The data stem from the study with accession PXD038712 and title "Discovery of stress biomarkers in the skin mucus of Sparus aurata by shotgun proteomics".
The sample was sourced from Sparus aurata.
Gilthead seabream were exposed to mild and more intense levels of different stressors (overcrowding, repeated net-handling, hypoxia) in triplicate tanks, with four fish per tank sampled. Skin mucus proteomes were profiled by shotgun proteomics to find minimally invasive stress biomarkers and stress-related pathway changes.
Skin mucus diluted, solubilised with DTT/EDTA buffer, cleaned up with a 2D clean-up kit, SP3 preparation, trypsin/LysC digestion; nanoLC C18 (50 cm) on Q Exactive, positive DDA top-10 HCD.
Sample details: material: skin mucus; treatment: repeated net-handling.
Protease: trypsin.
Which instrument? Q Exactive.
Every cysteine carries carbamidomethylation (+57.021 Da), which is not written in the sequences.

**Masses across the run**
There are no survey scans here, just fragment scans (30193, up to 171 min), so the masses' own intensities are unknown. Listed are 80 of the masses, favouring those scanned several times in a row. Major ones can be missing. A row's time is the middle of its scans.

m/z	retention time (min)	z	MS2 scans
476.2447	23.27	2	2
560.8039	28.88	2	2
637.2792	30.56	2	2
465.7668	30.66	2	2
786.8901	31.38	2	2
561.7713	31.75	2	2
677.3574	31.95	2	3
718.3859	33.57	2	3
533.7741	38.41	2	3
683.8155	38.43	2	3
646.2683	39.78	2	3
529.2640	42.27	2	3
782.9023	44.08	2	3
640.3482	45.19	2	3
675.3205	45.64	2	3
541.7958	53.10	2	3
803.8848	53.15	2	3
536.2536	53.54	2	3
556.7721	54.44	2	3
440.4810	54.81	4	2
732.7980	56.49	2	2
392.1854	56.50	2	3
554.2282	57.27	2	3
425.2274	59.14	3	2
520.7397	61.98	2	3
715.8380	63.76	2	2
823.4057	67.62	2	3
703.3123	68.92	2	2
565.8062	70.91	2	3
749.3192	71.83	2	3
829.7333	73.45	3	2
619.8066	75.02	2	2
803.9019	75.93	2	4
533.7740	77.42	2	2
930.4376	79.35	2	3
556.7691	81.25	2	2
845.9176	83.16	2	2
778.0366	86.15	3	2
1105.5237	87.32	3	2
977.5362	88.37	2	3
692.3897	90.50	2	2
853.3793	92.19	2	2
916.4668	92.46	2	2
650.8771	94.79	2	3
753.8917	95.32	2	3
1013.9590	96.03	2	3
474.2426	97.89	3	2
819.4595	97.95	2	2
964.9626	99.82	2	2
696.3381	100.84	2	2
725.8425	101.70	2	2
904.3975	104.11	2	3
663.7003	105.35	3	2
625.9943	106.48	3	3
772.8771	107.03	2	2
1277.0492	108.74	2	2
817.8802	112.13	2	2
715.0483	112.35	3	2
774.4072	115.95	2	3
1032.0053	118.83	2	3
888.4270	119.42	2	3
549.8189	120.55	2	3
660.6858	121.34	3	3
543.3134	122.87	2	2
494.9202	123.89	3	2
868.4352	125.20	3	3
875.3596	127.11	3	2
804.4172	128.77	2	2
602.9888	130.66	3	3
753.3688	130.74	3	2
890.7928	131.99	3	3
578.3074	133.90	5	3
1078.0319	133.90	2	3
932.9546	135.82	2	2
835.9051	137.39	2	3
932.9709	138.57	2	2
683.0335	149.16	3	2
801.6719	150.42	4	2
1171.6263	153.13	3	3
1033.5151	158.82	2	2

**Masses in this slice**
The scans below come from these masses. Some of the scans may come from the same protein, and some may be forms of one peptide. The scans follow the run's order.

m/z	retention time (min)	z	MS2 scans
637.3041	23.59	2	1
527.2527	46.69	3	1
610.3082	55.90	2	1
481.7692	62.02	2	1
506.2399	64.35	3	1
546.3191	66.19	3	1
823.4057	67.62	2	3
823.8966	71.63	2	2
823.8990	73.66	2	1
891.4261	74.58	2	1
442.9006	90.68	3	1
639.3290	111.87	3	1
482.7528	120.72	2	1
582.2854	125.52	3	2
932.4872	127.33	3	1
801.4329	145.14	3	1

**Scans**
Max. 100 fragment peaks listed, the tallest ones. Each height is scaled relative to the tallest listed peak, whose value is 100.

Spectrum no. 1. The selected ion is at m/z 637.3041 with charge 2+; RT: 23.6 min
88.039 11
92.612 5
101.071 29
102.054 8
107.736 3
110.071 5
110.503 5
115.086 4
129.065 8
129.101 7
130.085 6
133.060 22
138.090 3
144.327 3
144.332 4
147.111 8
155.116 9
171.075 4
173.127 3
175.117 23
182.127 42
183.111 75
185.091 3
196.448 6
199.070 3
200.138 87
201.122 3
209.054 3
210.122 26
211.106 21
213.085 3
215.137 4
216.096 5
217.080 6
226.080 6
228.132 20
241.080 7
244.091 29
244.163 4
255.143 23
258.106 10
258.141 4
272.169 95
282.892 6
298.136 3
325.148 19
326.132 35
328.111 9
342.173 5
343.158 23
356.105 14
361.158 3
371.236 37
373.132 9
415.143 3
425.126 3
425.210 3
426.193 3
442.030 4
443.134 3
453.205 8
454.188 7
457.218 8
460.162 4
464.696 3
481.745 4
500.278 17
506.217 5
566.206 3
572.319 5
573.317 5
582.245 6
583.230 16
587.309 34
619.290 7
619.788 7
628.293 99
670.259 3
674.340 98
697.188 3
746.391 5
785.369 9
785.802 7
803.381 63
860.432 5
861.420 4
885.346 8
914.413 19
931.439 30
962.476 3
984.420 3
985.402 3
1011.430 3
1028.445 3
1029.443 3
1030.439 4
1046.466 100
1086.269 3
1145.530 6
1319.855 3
Ranking:
1. QVDQESSEVPR (99%)
Protein: NACHT domain-containing protein (A0A671WF72)
Fragment annotation:
- y(1), 175.12
- y(2), 272.17
- y(3), 371.24
- y(4), 500.28
- y(5), 587.31
- y(6), 674.34
- y(7), 803.38
- y(8), 931.44
- y(9), 1046.47
- y(10), 1145.53
- b(2), 228.13
- b(3), 343.16
- y(2)-NH3, 255.14
- y(7)-H2O, 785.37
- y(8)-NH3, 914.41
- y(8)-H2O²⁺, 457.22
- y(9)-NH3, 1029.44
- b(2)-H2O, 210.12
- b(2)-NH3, 211.11
- b(3)-H2O, 325.15
- b(3)-NH3, 326.13
- b(4)-H2O, 453.21
- b(4)-NH3, 454.19
- b(5)-H2O, 582.25
- b(5)-NH3, 583.23
- b(6)-NH3, 670.26
- b(8)-H2O, 885.35
- b(9)-H2O, 984.42
- b(9)-NH3, 985.40
- a(1), 101.07
- a(2), 200.14
- p-H2O²⁺, 628.29
- int ES-H2O, 199.07
- int DQ-CO, 216.10
- int ES, 217.08
- int DQ, 244.09
- int QE, 258.11
- int DQE, 373.13
- int DQES, 460.16
- immonium D, 88.04
- immonium E, 102.05
- y(9)-NH3 M+1, 1030.44

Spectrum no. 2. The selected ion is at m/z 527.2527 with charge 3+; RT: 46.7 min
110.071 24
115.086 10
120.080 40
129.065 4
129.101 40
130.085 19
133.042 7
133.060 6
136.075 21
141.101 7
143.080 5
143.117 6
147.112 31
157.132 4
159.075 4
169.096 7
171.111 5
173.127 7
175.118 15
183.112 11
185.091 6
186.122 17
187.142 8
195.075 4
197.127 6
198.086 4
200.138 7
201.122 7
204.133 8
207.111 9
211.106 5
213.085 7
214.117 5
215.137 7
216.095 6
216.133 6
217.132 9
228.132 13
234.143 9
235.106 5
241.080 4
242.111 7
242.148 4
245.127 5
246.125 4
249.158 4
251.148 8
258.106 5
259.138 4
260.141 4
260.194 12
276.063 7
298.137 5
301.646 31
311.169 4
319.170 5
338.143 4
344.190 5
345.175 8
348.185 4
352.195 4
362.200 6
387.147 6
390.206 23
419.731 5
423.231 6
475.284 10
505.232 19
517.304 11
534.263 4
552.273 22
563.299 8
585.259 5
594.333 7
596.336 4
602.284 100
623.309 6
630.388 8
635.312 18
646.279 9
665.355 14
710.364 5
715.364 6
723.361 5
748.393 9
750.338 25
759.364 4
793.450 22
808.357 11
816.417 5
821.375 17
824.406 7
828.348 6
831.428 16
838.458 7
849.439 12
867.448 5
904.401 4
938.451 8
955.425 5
Ranking:
1. MKQEELADCLQSK (99%)
Protein: a variant or close relative of NACHT domain-containing protein (A0A671WF72)
Fragment annotation:
- y(1), 147.11
- y(2), 234.14
- y(3), 362.20
- y(4), 475.28
- y(5), 635.31
- y(6), 750.34
- y(7), 821.38
- b(2), 260.14
- b(5), 646.28
- b(6), 759.36
- y(1)-H2O, 129.10
- y(1)-NH3, 130.09
- y(2)-H2O, 216.13
- y(3)-H2O, 344.19
- y(3)-NH3, 345.18
- immonium C(cam), 133.04
Probable second peptide in the scan: LTHAEITTLPDNTR (3+, m/z 527.95): y(1) 175.12, b(2) 215.14, b(3) 352.20, y(3) 390.21, b(4) 423.23, y(4) 505.23, b(5) 552.27, y(5) 602.28, b(6) 665.36, y(6) 715.36, y(7) 816.42, b(8) 867.45

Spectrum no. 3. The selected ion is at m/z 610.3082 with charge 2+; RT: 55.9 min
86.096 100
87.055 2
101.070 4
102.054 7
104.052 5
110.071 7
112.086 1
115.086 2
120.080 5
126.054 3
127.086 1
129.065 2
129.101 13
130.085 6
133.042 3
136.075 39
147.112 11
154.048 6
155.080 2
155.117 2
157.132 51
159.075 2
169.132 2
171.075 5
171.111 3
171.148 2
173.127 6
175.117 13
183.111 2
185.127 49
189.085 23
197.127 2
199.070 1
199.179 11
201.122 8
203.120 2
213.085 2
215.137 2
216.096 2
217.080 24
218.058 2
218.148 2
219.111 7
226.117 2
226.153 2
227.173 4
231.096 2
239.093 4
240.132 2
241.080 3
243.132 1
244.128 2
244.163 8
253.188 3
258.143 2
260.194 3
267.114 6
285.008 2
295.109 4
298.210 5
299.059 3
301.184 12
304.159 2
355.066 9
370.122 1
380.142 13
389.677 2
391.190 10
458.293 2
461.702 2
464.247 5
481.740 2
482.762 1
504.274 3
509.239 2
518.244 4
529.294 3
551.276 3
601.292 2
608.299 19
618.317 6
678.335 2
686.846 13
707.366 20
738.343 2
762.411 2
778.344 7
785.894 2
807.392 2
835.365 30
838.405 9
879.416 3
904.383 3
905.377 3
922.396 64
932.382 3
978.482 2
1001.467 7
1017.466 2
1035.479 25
Ranking:
1. ALLSGCNLSER (99%)
Protein: NACHT domain-containing protein (A0A671WF72)
Fragment annotation:
- y(1), 175.12
- y(2), 304.16
- y(3), 391.19
- y(4), 504.27
- y(5), 618.32
- y(6), 778.34
- y(6)²⁺, 389.68
- y(7), 835.37
- y(8), 922.40
- y(8)²⁺, 461.70
- y(9), 1035.48
- y(9)²⁺, 518.24
- b(2), 185.13
- b(3), 298.21
- y(8)-H2O, 904.38
- y(8)-NH3, 905.38
- y(9)-H2O, 1017.47
- y(9)-H2O²⁺, 509.24
- a(2), 157.13
- int LS-CO, 173.13
- int LS-H2O, 183.11
- int LL-CO, 199.18
- int LS, 201.12
- int GC, 218.06
- int LL, 227.17
- int LSG-H2O, 240.13
- int LSG, 258.14
- immonium L/I, 86.10
- immonium N, 87.06
- immonium E, 102.05
- immonium R-NH3, 112.09
- immonium C(cam), 133.04
Probable second peptide in the scan: SEYMVGSYGPK (2+, m/z 609.28): y(1) 147.11, b(2) 217.08, y(2) 244.16, y(3) 301.18, b(3) 380.14, y(4) 464.25, y(5) 551.28, y(6) 608.30, y(7) 707.37, y(8) 838.41, y(9) 1001.47

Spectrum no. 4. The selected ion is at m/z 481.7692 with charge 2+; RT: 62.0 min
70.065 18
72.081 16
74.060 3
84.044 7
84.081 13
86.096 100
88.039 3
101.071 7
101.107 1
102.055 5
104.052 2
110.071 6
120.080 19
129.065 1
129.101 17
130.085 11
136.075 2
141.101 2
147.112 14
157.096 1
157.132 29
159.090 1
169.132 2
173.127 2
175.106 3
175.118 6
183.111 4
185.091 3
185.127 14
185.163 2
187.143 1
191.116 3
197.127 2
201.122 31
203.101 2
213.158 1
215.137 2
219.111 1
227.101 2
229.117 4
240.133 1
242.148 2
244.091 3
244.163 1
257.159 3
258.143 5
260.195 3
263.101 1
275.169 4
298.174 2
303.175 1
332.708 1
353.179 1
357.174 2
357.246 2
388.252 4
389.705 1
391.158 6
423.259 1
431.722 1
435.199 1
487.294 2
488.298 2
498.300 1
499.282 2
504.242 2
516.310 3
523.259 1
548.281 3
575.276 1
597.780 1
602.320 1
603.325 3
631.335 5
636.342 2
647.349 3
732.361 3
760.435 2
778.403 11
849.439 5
Ranking:
1. LAFDQLQK (99%)
Protein: NACHT domain-containing protein (A0A671WF72)
Fragment annotation:
- y(1), 147.11
- y(2), 275.17
- y(3), 388.25
- y(4), 516.31
- y(5), 631.34
- y(6), 778.40
- y(6)²⁺, 389.71
- y(7), 849.44
- b(2), 185.13
- b(5), 575.28
- y(1)-H2O, 129.10
- y(1)-NH3, 130.09
- y(2)-H2O, 257.16
- y(2)-NH3, 258.14
- y(4)-H2O, 498.30
- y(4)-NH3, 499.28
- a(2), 157.13
- int AF-CO, 191.12
- int AF, 219.11
- int QL, 242.15
- int DQ, 244.09
- int FD, 263.10
- int DQL, 357.17
- int FDQ, 391.16
- int FDQL, 504.24
- immonium Q-NH3, 84.04
- immonium K-NH3, 84.08
- immonium L/I, 86.10
- immonium D, 88.04
- immonium Q, 101.07
- immonium K, 101.11
- immonium F, 120.08

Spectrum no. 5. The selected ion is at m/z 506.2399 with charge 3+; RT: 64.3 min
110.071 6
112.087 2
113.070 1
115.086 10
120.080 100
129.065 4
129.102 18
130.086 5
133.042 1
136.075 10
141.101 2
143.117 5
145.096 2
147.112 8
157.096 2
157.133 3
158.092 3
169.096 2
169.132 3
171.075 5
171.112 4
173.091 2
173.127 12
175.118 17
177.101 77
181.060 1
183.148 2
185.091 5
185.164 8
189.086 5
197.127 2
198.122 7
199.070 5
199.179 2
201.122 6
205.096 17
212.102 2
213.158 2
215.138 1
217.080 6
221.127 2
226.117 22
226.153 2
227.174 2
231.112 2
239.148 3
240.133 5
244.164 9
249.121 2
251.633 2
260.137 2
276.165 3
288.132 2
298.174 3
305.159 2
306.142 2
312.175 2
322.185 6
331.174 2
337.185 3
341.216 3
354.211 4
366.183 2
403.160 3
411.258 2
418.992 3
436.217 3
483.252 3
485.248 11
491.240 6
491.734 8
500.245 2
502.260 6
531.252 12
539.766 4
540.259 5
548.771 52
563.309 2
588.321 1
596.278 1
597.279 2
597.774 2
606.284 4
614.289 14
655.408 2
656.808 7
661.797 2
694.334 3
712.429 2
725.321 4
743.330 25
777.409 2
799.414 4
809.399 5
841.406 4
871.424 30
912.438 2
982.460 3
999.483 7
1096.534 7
Ranking:
1. GFTDPQKEEYFR (99%)
Protein: NACHT domain-containing protein (A0A671WF72)
Fragment annotation:
- y(1), 175.12
- y(2), 322.19
- y(3), 485.25
- y(4), 614.29
- y(5), 743.33
- y(6), 871.42
- y(6)²⁺, 436.22
- y(7), 999.48
- y(7)²⁺, 500.25
- y(8), 1096.53
- y(8)²⁺, 548.77
- y(9)²⁺, 606.28
- y(10)²⁺, 656.81
- b(2), 205.10
- b(3), 306.14
- y(1)-NH3, 158.09
- y(2)-NH3, 305.16
- y(4)-H2O, 596.28
- y(5)-H2O, 725.32
- y(7)-NH3, 982.46
- y(7)-H2O²⁺, 491.24
- y(7)-NH3²⁺, 491.73
- y(8)-H2O²⁺, 539.77
- y(8)-NH3²⁺, 540.26
- y(9)-H2O²⁺, 597.28
- y(9)-NH3²⁺, 597.77
- b(3)-H2O, 288.13
- b(4)-H2O, 403.16
- a(2), 177.10
- int TD-CO, 189.09
- int PQ-CO, 198.12
- int TD-H2O, 199.07
- int TD, 217.08
- int FT-CO, 221.13
- int PQ, 226.12
- int FT-H2O, 231.11
- int FT, 249.12
- int PQK, 354.21
- int PQKE, 483.25
- immonium R-NH3, 112.09
- immonium F, 120.08
- immonium Y, 136.08

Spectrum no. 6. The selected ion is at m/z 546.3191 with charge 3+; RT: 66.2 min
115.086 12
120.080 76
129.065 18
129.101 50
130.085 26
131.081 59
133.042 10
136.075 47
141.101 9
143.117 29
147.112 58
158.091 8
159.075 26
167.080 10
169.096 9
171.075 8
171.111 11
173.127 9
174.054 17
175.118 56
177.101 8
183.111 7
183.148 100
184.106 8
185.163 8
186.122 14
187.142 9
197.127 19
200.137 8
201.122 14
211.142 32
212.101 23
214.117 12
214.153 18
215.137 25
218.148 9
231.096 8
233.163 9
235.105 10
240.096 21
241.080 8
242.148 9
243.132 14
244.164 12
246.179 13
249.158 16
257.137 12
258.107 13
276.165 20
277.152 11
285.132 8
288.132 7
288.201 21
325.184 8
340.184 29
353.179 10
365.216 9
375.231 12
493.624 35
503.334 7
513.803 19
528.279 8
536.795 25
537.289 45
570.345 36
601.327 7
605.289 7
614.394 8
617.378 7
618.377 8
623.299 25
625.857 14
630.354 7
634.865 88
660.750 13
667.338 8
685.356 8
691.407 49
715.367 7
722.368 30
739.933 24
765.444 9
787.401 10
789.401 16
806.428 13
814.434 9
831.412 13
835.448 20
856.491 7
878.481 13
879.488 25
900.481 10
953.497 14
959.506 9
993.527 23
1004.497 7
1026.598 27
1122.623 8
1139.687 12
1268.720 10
Ranking:
1. SAPIEIGLQRPTQVK (99%)
Protein: Parafibromin (CDC73, A0A671UM12)
Fragment annotation:
- y(1), 147.11
- y(2), 246.18
- y(7), 856.49
- y(9), 1026.60
- y(9)²⁺, 513.80
- y(10), 1139.69
- y(10)²⁺, 570.35
- y(11), 1268.72
- y(11)²⁺, 634.87
- y(12)²⁺, 691.41
- y(13)²⁺, 739.93
- y(13)³⁺, 493.62
- b(2), 159.08
- y(1)-H2O, 129.10
- y(1)-NH3, 130.09
- y(11)-H2O²⁺, 625.86
- a(2), 131.08
- int PIE, 340.18

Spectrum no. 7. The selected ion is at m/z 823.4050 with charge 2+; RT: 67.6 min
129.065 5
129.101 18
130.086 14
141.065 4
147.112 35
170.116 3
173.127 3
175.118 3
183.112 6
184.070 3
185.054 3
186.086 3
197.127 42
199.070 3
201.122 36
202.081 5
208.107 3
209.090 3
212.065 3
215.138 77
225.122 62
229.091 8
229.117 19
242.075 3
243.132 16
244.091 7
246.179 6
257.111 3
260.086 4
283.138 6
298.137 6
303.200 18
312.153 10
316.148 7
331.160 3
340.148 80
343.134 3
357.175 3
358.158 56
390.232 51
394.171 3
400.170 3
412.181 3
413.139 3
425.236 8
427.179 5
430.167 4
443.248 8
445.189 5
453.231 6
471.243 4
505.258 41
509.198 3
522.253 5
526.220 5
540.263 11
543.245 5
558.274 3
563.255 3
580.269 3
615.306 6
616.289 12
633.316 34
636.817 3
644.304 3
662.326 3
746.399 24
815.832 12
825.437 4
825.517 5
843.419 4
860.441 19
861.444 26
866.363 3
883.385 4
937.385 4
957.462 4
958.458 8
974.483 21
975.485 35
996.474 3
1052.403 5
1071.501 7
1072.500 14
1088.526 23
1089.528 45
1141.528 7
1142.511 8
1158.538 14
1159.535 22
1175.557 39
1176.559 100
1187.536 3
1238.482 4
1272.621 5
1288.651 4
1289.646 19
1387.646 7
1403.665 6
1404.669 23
Ranking:
1. ELDLSNNNLQDSGVK (50%)
2. EIDLSNNNLQDSGVK (50%)
I/L variants: identical fragment masses.
Protein: a variant or close relative of NACHT domain-containing protein (A0A671WF72)
Fragment annotation under the best match:
- y(1), 147.11
- y(2), 246.18
- y(3), 303.20
- y(4), 390.23
- y(5), 505.26
- y(6), 633.32
- y(7), 746.40
- y(8), 860.44
- y(9), 974.48
- y(10), 1088.53
- y(11), 1175.56
- y(12), 1288.65
- y(13), 1403.67
- b(2), 243.13
- b(3), 358.16
- b(4), 471.24
- b(5), 558.27
- y(1)-H2O, 129.10
- y(1)-NH3, 130.09
- y(6)-H2O, 615.31
- y(6)-NH3, 616.29
- y(8)-NH3, 843.42
- y(9)-NH3, 957.46
- y(10)-NH3, 1071.50
- y(11)-NH3, 1158.54
- b(2)-H2O, 225.12
- b(3)-H2O, 340.15
- b(4)-H2O, 453.23
- b(5)-H2O, 540.26
- a(2), 215.14
- a(4), 443.25
- int LS-CO, 173.13
- int LS-H2O, 183.11
- int SN-H2O, 184.07
- int LS, 201.12
- int SN, 202.08
- int NN, 229.09
- int LD, 229.12
- int DSG-H2O, 242.08
- int QD, 244.09
- int DSG, 260.09
- int DLS-H2O, 298.14
- int DLS, 316.15
- int NNN, 343.13
- int LQD, 357.18
- int SNNN, 430.17

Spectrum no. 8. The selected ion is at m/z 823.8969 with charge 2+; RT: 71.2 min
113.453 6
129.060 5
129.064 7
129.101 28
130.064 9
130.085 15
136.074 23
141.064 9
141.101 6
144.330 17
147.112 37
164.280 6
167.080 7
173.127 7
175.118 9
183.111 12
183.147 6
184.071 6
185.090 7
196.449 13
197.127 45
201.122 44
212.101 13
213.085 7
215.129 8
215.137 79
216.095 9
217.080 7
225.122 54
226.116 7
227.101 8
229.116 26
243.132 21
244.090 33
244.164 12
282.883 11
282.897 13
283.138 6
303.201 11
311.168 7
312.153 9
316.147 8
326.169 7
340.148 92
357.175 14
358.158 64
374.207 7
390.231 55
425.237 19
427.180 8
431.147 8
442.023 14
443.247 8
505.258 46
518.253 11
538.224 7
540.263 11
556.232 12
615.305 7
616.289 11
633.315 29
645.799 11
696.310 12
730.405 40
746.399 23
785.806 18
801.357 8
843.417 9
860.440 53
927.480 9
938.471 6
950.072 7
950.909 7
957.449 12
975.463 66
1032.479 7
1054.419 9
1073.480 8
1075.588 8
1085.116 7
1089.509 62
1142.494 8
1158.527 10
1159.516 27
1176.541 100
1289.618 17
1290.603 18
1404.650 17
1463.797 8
Ranking:
1. ELDLSNN(deam)NLQDSGVK (50%)
2. EIDLSNN(deam)NLQDSGVK (25%)
3. ELDLSNNDLQDSGVK (15%)
Protein: a variant or close relative of NACHT domain-containing protein (A0A671WF72), if the peptide is right
Fragment annotation under the best match:
- y(1), 147.11
- y(3), 303.20
- y(4), 390.23
- y(5), 505.26
- y(6), 633.32
- y(7), 746.40
- y(8), 860.44
- y(9), 975.46
- y(10), 1089.51
- y(11), 1176.54
- y(12), 1289.62
- y(13), 1404.65
- b(2), 243.13
- b(3), 358.16
- y(1)-H2O, 129.10
- y(1)-NH3, 130.09
- y(6)-H2O, 615.31
- y(6)-NH3, 616.29
- y(8)-NH3, 843.42
- y(9)-H2O, 957.45
- y(11)-H2O, 1158.53
- y(11)-NH3, 1159.52
- b(2)-H2O, 225.12
- b(3)-H2O, 340.15
- b(5)-H2O, 540.26
- a(2), 215.14
- int LS-CO, 173.13
- int LS-H2O, 183.11
- int LS, 201.12
- int QD-CO, 216.10
- int LD, 229.12
- int QD, 244.09
- int DLS, 316.15
- int LQD, 357.18
- int SNN(deam)N, 431.15

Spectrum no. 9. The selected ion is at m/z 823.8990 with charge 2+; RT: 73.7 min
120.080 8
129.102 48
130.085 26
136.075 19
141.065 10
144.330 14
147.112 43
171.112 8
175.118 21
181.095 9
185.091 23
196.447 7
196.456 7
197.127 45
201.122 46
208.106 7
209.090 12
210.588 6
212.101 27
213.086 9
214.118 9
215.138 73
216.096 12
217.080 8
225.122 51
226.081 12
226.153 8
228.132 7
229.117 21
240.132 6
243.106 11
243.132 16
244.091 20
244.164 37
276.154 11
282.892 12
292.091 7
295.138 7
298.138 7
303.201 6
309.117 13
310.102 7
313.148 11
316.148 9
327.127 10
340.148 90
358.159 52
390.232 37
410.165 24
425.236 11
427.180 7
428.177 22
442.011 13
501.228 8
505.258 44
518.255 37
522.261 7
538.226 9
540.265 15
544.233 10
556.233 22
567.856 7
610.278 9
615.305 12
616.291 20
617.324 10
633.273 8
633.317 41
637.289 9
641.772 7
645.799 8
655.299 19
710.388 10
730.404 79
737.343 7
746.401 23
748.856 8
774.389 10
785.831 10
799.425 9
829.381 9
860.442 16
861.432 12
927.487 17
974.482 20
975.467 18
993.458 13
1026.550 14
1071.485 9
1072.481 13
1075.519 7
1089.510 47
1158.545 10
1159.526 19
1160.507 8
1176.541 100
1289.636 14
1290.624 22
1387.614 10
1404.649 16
Ranking:
1. ELDLSNNDLQDSGVK (55%)
2. ELDLSNN(deam)NLQDSGVK (15%)
3. ELDLSDNNLQDSGVK (10%)
4. ELDLSN(deam)NNLQDSGVK (5%)
Protein: B30.2/SPRY domain-containing protein (LOC115577016, A0A671YWH1), if the peptide is right
Fragment annotation under the best match:
- y(1), 147.11
- y(3), 303.20
- y(4), 390.23
- y(5), 505.26
- y(6), 633.32
- y(7), 746.40
- y(8), 861.43
- y(9), 975.47
- y(10), 1089.51
- y(11), 1176.54
- y(12), 1289.64
- y(13), 1404.65
- b(2), 243.13
- b(3), 358.16
- y(1)-H2O, 129.10
- y(1)-NH3, 130.09
- y(6)-H2O, 615.31
- y(6)-NH3, 616.29
- y(10)-NH3, 1072.48
- y(11)-NH3, 1159.53
- y(13)-NH3, 1387.61
- b(2)-H2O, 225.12
- b(3)-H2O, 340.15
- b(5)-H2O, 540.27
- a(2), 215.14
- int LS, 201.12
- int QD-CO, 216.10
- int LD, 229.12
- int QD, 244.09
- int DLS-H2O, 298.14
- int DLS, 316.15

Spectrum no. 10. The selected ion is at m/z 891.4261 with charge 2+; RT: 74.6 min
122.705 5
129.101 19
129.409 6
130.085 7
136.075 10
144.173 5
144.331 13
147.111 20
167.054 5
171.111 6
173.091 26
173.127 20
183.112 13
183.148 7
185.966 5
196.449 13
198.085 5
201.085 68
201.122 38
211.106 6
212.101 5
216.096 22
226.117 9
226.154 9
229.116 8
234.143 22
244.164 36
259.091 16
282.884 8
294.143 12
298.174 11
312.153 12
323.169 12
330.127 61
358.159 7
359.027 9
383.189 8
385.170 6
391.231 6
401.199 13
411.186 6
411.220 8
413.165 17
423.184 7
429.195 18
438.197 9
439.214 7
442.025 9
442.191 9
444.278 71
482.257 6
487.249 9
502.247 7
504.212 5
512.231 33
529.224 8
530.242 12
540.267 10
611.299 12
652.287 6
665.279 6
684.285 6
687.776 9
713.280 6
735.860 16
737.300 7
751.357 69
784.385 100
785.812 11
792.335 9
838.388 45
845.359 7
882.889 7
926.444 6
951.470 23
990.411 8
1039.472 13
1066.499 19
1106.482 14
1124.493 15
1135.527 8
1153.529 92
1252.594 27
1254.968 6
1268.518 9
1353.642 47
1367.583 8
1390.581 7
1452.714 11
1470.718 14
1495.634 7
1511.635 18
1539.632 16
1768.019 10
Ranking:
1. AEEVTVSDLSPNTEYK (99%)
Protein: NACHT domain-containing protein (A0A671WF72)
Fragment annotation:
- y(1), 147.11
- y(3), 439.21
- y(4), 540.27
- y(6), 751.36
- y(7), 838.39
- y(8), 951.47
- y(9), 1066.50
- y(10), 1153.53
- y(11), 1252.59
- y(12), 1353.64
- y(13), 1452.71
- b(2), 201.09
- b(3), 330.13
- b(4), 429.20
- b(5), 530.24
- y(1)-H2O, 129.10
- y(1)-NH3, 130.09
- y(10)-H2O, 1135.53
- b(4)-H2O, 411.19
- b(5)-H2O, 512.23
- b(6)-H2O, 611.30
- b(9)-H2O, 926.44
- a(2), 173.09
- a(4), 401.20
- a(5), 502.25
- int VT-CO, 173.13
- int VT-H2O, 183.11
- int NT-H2O, 198.09
- int VT, 201.12
- int EV-H2O, 211.11
- int PN, 212.10
- int NT, 216.10
- int EV, 229.12
- int EE, 259.09
- int LSP, 298.17
- int EEV, 358.16
- int PNTE, 442.19
- immonium Y, 136.08

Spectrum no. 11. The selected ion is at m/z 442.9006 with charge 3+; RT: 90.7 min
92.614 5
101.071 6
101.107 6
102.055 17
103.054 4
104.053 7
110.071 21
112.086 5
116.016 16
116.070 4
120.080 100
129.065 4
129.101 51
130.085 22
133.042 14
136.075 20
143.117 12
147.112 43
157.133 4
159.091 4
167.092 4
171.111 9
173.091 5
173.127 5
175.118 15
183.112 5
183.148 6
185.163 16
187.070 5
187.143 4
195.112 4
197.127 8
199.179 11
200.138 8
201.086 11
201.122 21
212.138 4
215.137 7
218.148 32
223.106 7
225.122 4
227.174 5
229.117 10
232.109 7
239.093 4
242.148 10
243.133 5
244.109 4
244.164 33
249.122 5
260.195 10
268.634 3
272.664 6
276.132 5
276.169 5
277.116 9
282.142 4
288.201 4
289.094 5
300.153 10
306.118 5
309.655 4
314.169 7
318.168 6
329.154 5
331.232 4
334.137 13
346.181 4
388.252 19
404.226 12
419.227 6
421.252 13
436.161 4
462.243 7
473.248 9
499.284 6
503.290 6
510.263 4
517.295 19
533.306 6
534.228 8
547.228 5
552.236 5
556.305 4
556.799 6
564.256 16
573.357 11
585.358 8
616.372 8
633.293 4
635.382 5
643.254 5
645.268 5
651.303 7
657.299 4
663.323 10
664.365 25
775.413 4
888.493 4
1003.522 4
Ranking:
1. KFQCVFEGIAK (99%)
Protein: NACHT domain-containing protein (A0A671WF72)
Fragment annotation:
- y(1), 147.11
- y(2), 218.15
- y(3), 331.23
- y(4), 388.25
- y(5), 517.30
- y(6), 664.37
- b(2), 276.17
- b(3), 404.23
- b(4), 564.26
- b(5), 663.32
- y(1)-H2O, 129.10
- y(1)-NH3, 130.09
- y(2)-H2O, 200.14
- y(2)-NH3, 201.12
- y(5)-H2O, 499.28
- b(4)-NH3, 547.23
- a(1), 101.11
- int GIA, 242.15
- int EGI-H2O, 282.14
- int EGI, 300.15
- int FEG, 334.14
- int FQC, 436.16
- immonium Q, 101.07
- immonium E, 102.06
- immonium F, 120.08
- immonium C(cam), 133.04

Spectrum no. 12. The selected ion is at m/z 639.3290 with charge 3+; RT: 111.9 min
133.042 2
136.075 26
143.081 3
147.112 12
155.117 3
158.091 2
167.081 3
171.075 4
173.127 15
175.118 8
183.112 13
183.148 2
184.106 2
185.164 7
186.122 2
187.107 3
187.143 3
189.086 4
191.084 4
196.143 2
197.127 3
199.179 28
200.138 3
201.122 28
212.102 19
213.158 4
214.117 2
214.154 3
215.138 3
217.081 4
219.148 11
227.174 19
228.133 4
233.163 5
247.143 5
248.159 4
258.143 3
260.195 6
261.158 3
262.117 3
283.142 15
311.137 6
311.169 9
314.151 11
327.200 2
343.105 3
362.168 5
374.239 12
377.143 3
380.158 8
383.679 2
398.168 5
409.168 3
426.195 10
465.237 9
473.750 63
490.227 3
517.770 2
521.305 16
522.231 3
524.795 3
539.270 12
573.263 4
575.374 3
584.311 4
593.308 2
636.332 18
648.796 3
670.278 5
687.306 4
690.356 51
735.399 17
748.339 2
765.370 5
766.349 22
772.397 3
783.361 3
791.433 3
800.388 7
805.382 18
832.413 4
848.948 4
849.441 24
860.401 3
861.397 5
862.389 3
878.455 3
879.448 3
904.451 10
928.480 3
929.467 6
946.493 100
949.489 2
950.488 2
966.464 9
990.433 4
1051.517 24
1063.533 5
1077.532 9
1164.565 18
Ranking: unassigned
Some peaks fit a peptide that may have been co-isolated: VLNALNMTMIR (2+, m/z 638.35): y(1) 175.12, b(2) 213.16, b(3) 327.20, y(6) 765.37, y(7) 878.46, y(8) 949.49, y(9) 1063.53

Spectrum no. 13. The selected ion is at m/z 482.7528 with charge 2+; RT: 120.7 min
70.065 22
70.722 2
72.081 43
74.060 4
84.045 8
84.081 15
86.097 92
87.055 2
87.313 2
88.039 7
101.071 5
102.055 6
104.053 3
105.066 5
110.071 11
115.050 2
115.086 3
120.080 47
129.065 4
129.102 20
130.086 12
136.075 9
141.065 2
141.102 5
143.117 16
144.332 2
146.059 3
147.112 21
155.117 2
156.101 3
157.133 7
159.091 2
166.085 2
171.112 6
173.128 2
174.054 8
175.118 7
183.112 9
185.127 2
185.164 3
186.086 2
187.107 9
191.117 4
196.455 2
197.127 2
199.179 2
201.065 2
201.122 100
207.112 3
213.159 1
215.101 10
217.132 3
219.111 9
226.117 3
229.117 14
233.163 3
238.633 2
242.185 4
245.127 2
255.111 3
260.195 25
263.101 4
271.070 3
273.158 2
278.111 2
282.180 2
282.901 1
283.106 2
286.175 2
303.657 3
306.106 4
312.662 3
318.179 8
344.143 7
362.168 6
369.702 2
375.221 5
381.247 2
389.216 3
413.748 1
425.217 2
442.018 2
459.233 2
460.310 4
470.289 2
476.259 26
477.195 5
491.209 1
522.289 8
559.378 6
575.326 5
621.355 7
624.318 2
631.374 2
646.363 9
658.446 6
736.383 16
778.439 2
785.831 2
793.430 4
Ranking:
1. DLDVFDLK (99%)
Protein: a variant or close relative of NACHT domain-containing protein (A0A671WF72)
Fragment annotation:
- y(1), 147.11
- y(2), 260.20
- y(3), 375.22
- y(4), 522.29
- y(5), 621.36
- y(6), 736.38
- b(2), 229.12
- b(3), 344.14
- y(1)-H2O, 129.10
- y(1)-NH3, 130.09
- y(2)-H2O, 242.19
- a(1), 88.04
- a(2), 201.12
- int DV-CO, 187.11
- int DV, 215.10
- int FD, 263.10
- int DVF, 362.17
- int DVFD, 477.20
- immonium V, 72.08
- immonium K-NH3, 84.08
- immonium L/I, 86.10
- immonium F, 120.08
Probable second peptide in the scan: GLFAVPFGR (2+, m/z 482.28): b(2) 171.11, y(1) 175.12, b(3) 318.18, b(4) 389.22, y(4) 476.26, y(5) 575.33, y(6) 646.36, y(7) 793.43

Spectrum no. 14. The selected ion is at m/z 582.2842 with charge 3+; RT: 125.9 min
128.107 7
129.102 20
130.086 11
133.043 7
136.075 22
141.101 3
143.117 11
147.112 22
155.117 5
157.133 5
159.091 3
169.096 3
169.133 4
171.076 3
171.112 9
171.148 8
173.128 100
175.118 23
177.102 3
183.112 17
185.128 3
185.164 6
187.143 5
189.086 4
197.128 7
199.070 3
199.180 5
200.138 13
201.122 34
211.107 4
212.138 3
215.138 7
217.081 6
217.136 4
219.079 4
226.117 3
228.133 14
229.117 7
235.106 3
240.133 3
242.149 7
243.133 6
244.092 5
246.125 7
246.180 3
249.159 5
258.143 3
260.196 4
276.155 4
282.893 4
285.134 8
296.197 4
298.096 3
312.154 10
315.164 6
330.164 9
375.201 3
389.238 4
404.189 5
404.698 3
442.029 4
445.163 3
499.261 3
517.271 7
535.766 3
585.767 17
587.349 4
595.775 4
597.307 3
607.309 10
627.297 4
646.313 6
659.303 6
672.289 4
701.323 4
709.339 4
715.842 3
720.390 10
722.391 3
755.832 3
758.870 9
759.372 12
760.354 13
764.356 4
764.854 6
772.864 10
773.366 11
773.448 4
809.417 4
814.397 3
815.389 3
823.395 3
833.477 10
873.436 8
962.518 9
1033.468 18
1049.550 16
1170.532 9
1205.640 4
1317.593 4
Ranking:
1. SINLFHCLNELNDR (99%)
Protein: NACHT domain-containing protein (A0A671WF72)
Fragment annotation:
- y(1), 175.12
- y(3), 404.19
- y(4), 517.27
- y(5), 646.31
- y(6), 760.35
- y(7), 873.44
- y(8), 1033.47
- y(9), 1170.53
- y(9)²⁺, 585.77
- y(10), 1317.59
- y(10)²⁺, 659.30
- y(11)²⁺, 715.84
- y(12)²⁺, 772.86
- b(2), 201.12
- b(3), 315.16
- y(4)-H2O, 499.26
- y(12)-NH3²⁺, 764.36
- b(2)-H2O, 183.11
- a(2), 173.13
- int NLF, 375.20
- int FHC, 445.16
- immonium C(cam), 133.04
- y(12)-NH3²⁺ M+1, 764.85
- y(12)²⁺ M+1, 773.37
Probable second peptide in the scan: ISELLSMLEK (2+, m/z 581.82): y(1) 147.11, y(2) 276.16, b(3) 330.16, y(3) 389.24, y(5) 607.31, y(6) 720.39, y(7) 833.48, y(8) 962.52, y(9) 1049.55

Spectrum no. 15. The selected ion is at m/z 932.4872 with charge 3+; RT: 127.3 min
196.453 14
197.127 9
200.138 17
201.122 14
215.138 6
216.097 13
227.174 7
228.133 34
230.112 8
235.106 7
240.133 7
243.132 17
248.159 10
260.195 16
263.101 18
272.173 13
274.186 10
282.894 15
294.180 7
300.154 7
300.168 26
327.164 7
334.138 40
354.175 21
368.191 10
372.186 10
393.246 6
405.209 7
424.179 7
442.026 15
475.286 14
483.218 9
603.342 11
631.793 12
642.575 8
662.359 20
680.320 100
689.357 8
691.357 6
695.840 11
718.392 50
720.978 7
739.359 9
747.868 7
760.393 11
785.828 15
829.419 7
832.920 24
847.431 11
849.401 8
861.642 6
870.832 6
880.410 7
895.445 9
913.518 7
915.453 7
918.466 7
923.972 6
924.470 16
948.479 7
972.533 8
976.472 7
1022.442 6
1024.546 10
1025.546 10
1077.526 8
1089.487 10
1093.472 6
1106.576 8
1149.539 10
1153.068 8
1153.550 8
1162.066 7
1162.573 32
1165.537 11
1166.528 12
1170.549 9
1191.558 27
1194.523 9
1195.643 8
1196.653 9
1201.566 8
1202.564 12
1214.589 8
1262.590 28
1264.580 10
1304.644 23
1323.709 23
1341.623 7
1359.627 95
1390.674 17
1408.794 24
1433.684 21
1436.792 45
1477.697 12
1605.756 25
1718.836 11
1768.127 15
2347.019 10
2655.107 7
Ranking:
1. LWITTRPAAANQIPPGCVDMVTEVR (45%)
2. IWITTRPAAANQIPPGCVDMVTEVR (45%)
I/L variants: identical fragment masses.
Protein: NACHT domain-containing protein (A0A671WF72)
Fragment annotation under the best match:
- y(2), 274.19
- y(5), 603.34
- y(7), 849.40
- y(8), 948.48
- y(10), 1165.54
- y(11), 1262.59
- y(11)²⁺, 631.79
- y(12), 1359.63
- y(12)²⁺, 680.32
- b(2), 300.17
- b(11), 1195.64
- b(12), 1323.71
- b(12)²⁺, 662.36
- b(13), 1436.79
- b(17)²⁺, 924.47
- y(12)-H2O, 1341.62
- a(2), 272.17
- a(13), 1408.79
- int PAA, 240.13
- b(11) M+1, 1196.65

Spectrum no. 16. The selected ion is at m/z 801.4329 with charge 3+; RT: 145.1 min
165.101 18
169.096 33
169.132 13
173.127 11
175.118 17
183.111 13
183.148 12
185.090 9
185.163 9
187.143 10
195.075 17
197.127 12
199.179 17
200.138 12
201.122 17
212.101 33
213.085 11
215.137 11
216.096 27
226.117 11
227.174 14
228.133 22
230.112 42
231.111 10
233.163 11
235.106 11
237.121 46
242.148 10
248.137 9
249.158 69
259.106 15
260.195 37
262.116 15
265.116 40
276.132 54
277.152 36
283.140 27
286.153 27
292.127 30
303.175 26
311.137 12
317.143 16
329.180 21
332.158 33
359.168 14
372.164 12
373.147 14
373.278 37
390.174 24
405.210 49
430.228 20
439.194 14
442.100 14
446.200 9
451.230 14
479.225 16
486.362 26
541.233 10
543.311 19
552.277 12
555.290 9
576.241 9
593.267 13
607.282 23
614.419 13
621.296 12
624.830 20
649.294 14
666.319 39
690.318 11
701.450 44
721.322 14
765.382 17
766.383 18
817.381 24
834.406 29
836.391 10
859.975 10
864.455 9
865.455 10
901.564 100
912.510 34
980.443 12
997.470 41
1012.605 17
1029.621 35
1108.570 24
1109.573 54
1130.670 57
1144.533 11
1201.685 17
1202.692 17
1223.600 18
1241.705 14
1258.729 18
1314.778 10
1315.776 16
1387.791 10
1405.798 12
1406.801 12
Ranking:
1. LYQFNPAYFQTQVTSQILLK (99%)
Protein: Eukaryotic translation initiation factor 3 subunit K (EIF3K, A0A671WES7)
Fragment annotation:
- y(2), 260.20
- y(3), 373.28
- y(3)²⁺, 187.14
- y(4), 486.36
- y(5), 614.42
- y(6), 701.45
- y(8), 901.56
- y(9), 1029.62
- y(10), 1130.67
- y(11), 1258.73
- y(12), 1405.80
- b(2), 277.15
- b(3), 405.21
- b(4), 552.28
- b(5), 666.32
- b(7), 834.41
- b(8), 997.47
- b(9), 1144.53
- y(9)-NH3, 1012.61
- y(11)-NH3, 1241.71
- y(12)-H2O, 1387.79
- y(15)-H2O²⁺, 859.98
- b(5)-NH3, 649.29
- b(7)-NH3, 817.38
- b(8)-NH3, 980.44
- a(2), 249.16
- int NPA, 283.14
- int TSQ, 317.14
- int TQV, 329.18
- int PAY, 332.16
- int FNP, 359.17
- int QFN, 390.17
- int TQVT, 430.23
- int YQF, 439.19
- int NPAY, 446.20
- int PAYF, 479.23
- int PAYFQ, 607.28
- y(12) M+1, 1406.80

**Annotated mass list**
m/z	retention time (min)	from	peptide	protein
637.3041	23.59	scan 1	QVDQESSEVPR	NACHT domain-containing protein (A0A671WF72)
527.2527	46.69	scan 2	MKQEELADCLQSK	a variant or close relative of NACHT domain-containing protein (A0A671WF72)
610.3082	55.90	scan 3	ALLSGCNLSER	NACHT domain-containing protein (A0A671WF72)
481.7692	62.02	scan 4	LAFDQLQK	NACHT domain-containing protein (A0A671WF72)
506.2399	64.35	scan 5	GFTDPQKEEYFR	NACHT domain-containing protein (A0A671WF72)
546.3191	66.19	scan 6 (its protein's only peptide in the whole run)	SAPIEIGLQRPTQVK	CDC73 (rests on one peptide)
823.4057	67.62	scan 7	ELDLSNNNLQDSGVK (I or L uncertain)	a variant or close relative of NACHT domain-containing protein (A0A671WF72)
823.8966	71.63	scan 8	ELDLSNN(deam)NLQDSGVK (uncertain)	a variant or close relative of NACHT domain-containing protein (A0A671WF72), if the peptide is right
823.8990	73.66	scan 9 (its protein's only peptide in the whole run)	ELDLSNNDLQDSGVK (uncertain)	B30.2/SPRY domain-containing protein (A0A671YWH1), if the peptide is right (rests on one peptide)
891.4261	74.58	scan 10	AEEVTVSDLSPNTEYK	NACHT domain-containing protein (A0A671WF72)
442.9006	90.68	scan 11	KFQCVFEGIAK	NACHT domain-containing protein (A0A671WF72)
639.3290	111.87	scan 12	unassigned	-
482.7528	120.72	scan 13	DLDVFDLK	a variant or close relative of NACHT domain-containing protein (A0A671WF72)
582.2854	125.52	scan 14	SINLFHCLNELNDR	NACHT domain-containing protein (A0A671WF72)
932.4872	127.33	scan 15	LWITTRPAAANQIPPGCVDMVTEVR (I or L uncertain)	NACHT domain-containing protein (A0A671WF72)
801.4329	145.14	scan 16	LYQFNPAYFQTQVTSQILLK	EIF3K

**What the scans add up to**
- Scans 1, 2, 3, 4, 5, 7, 10, 11, 13, 14 and 15: 11 peptides of NACHT domain-containing protein (A0A671WF72) or of its close relatives. Scan 8 may belong here too.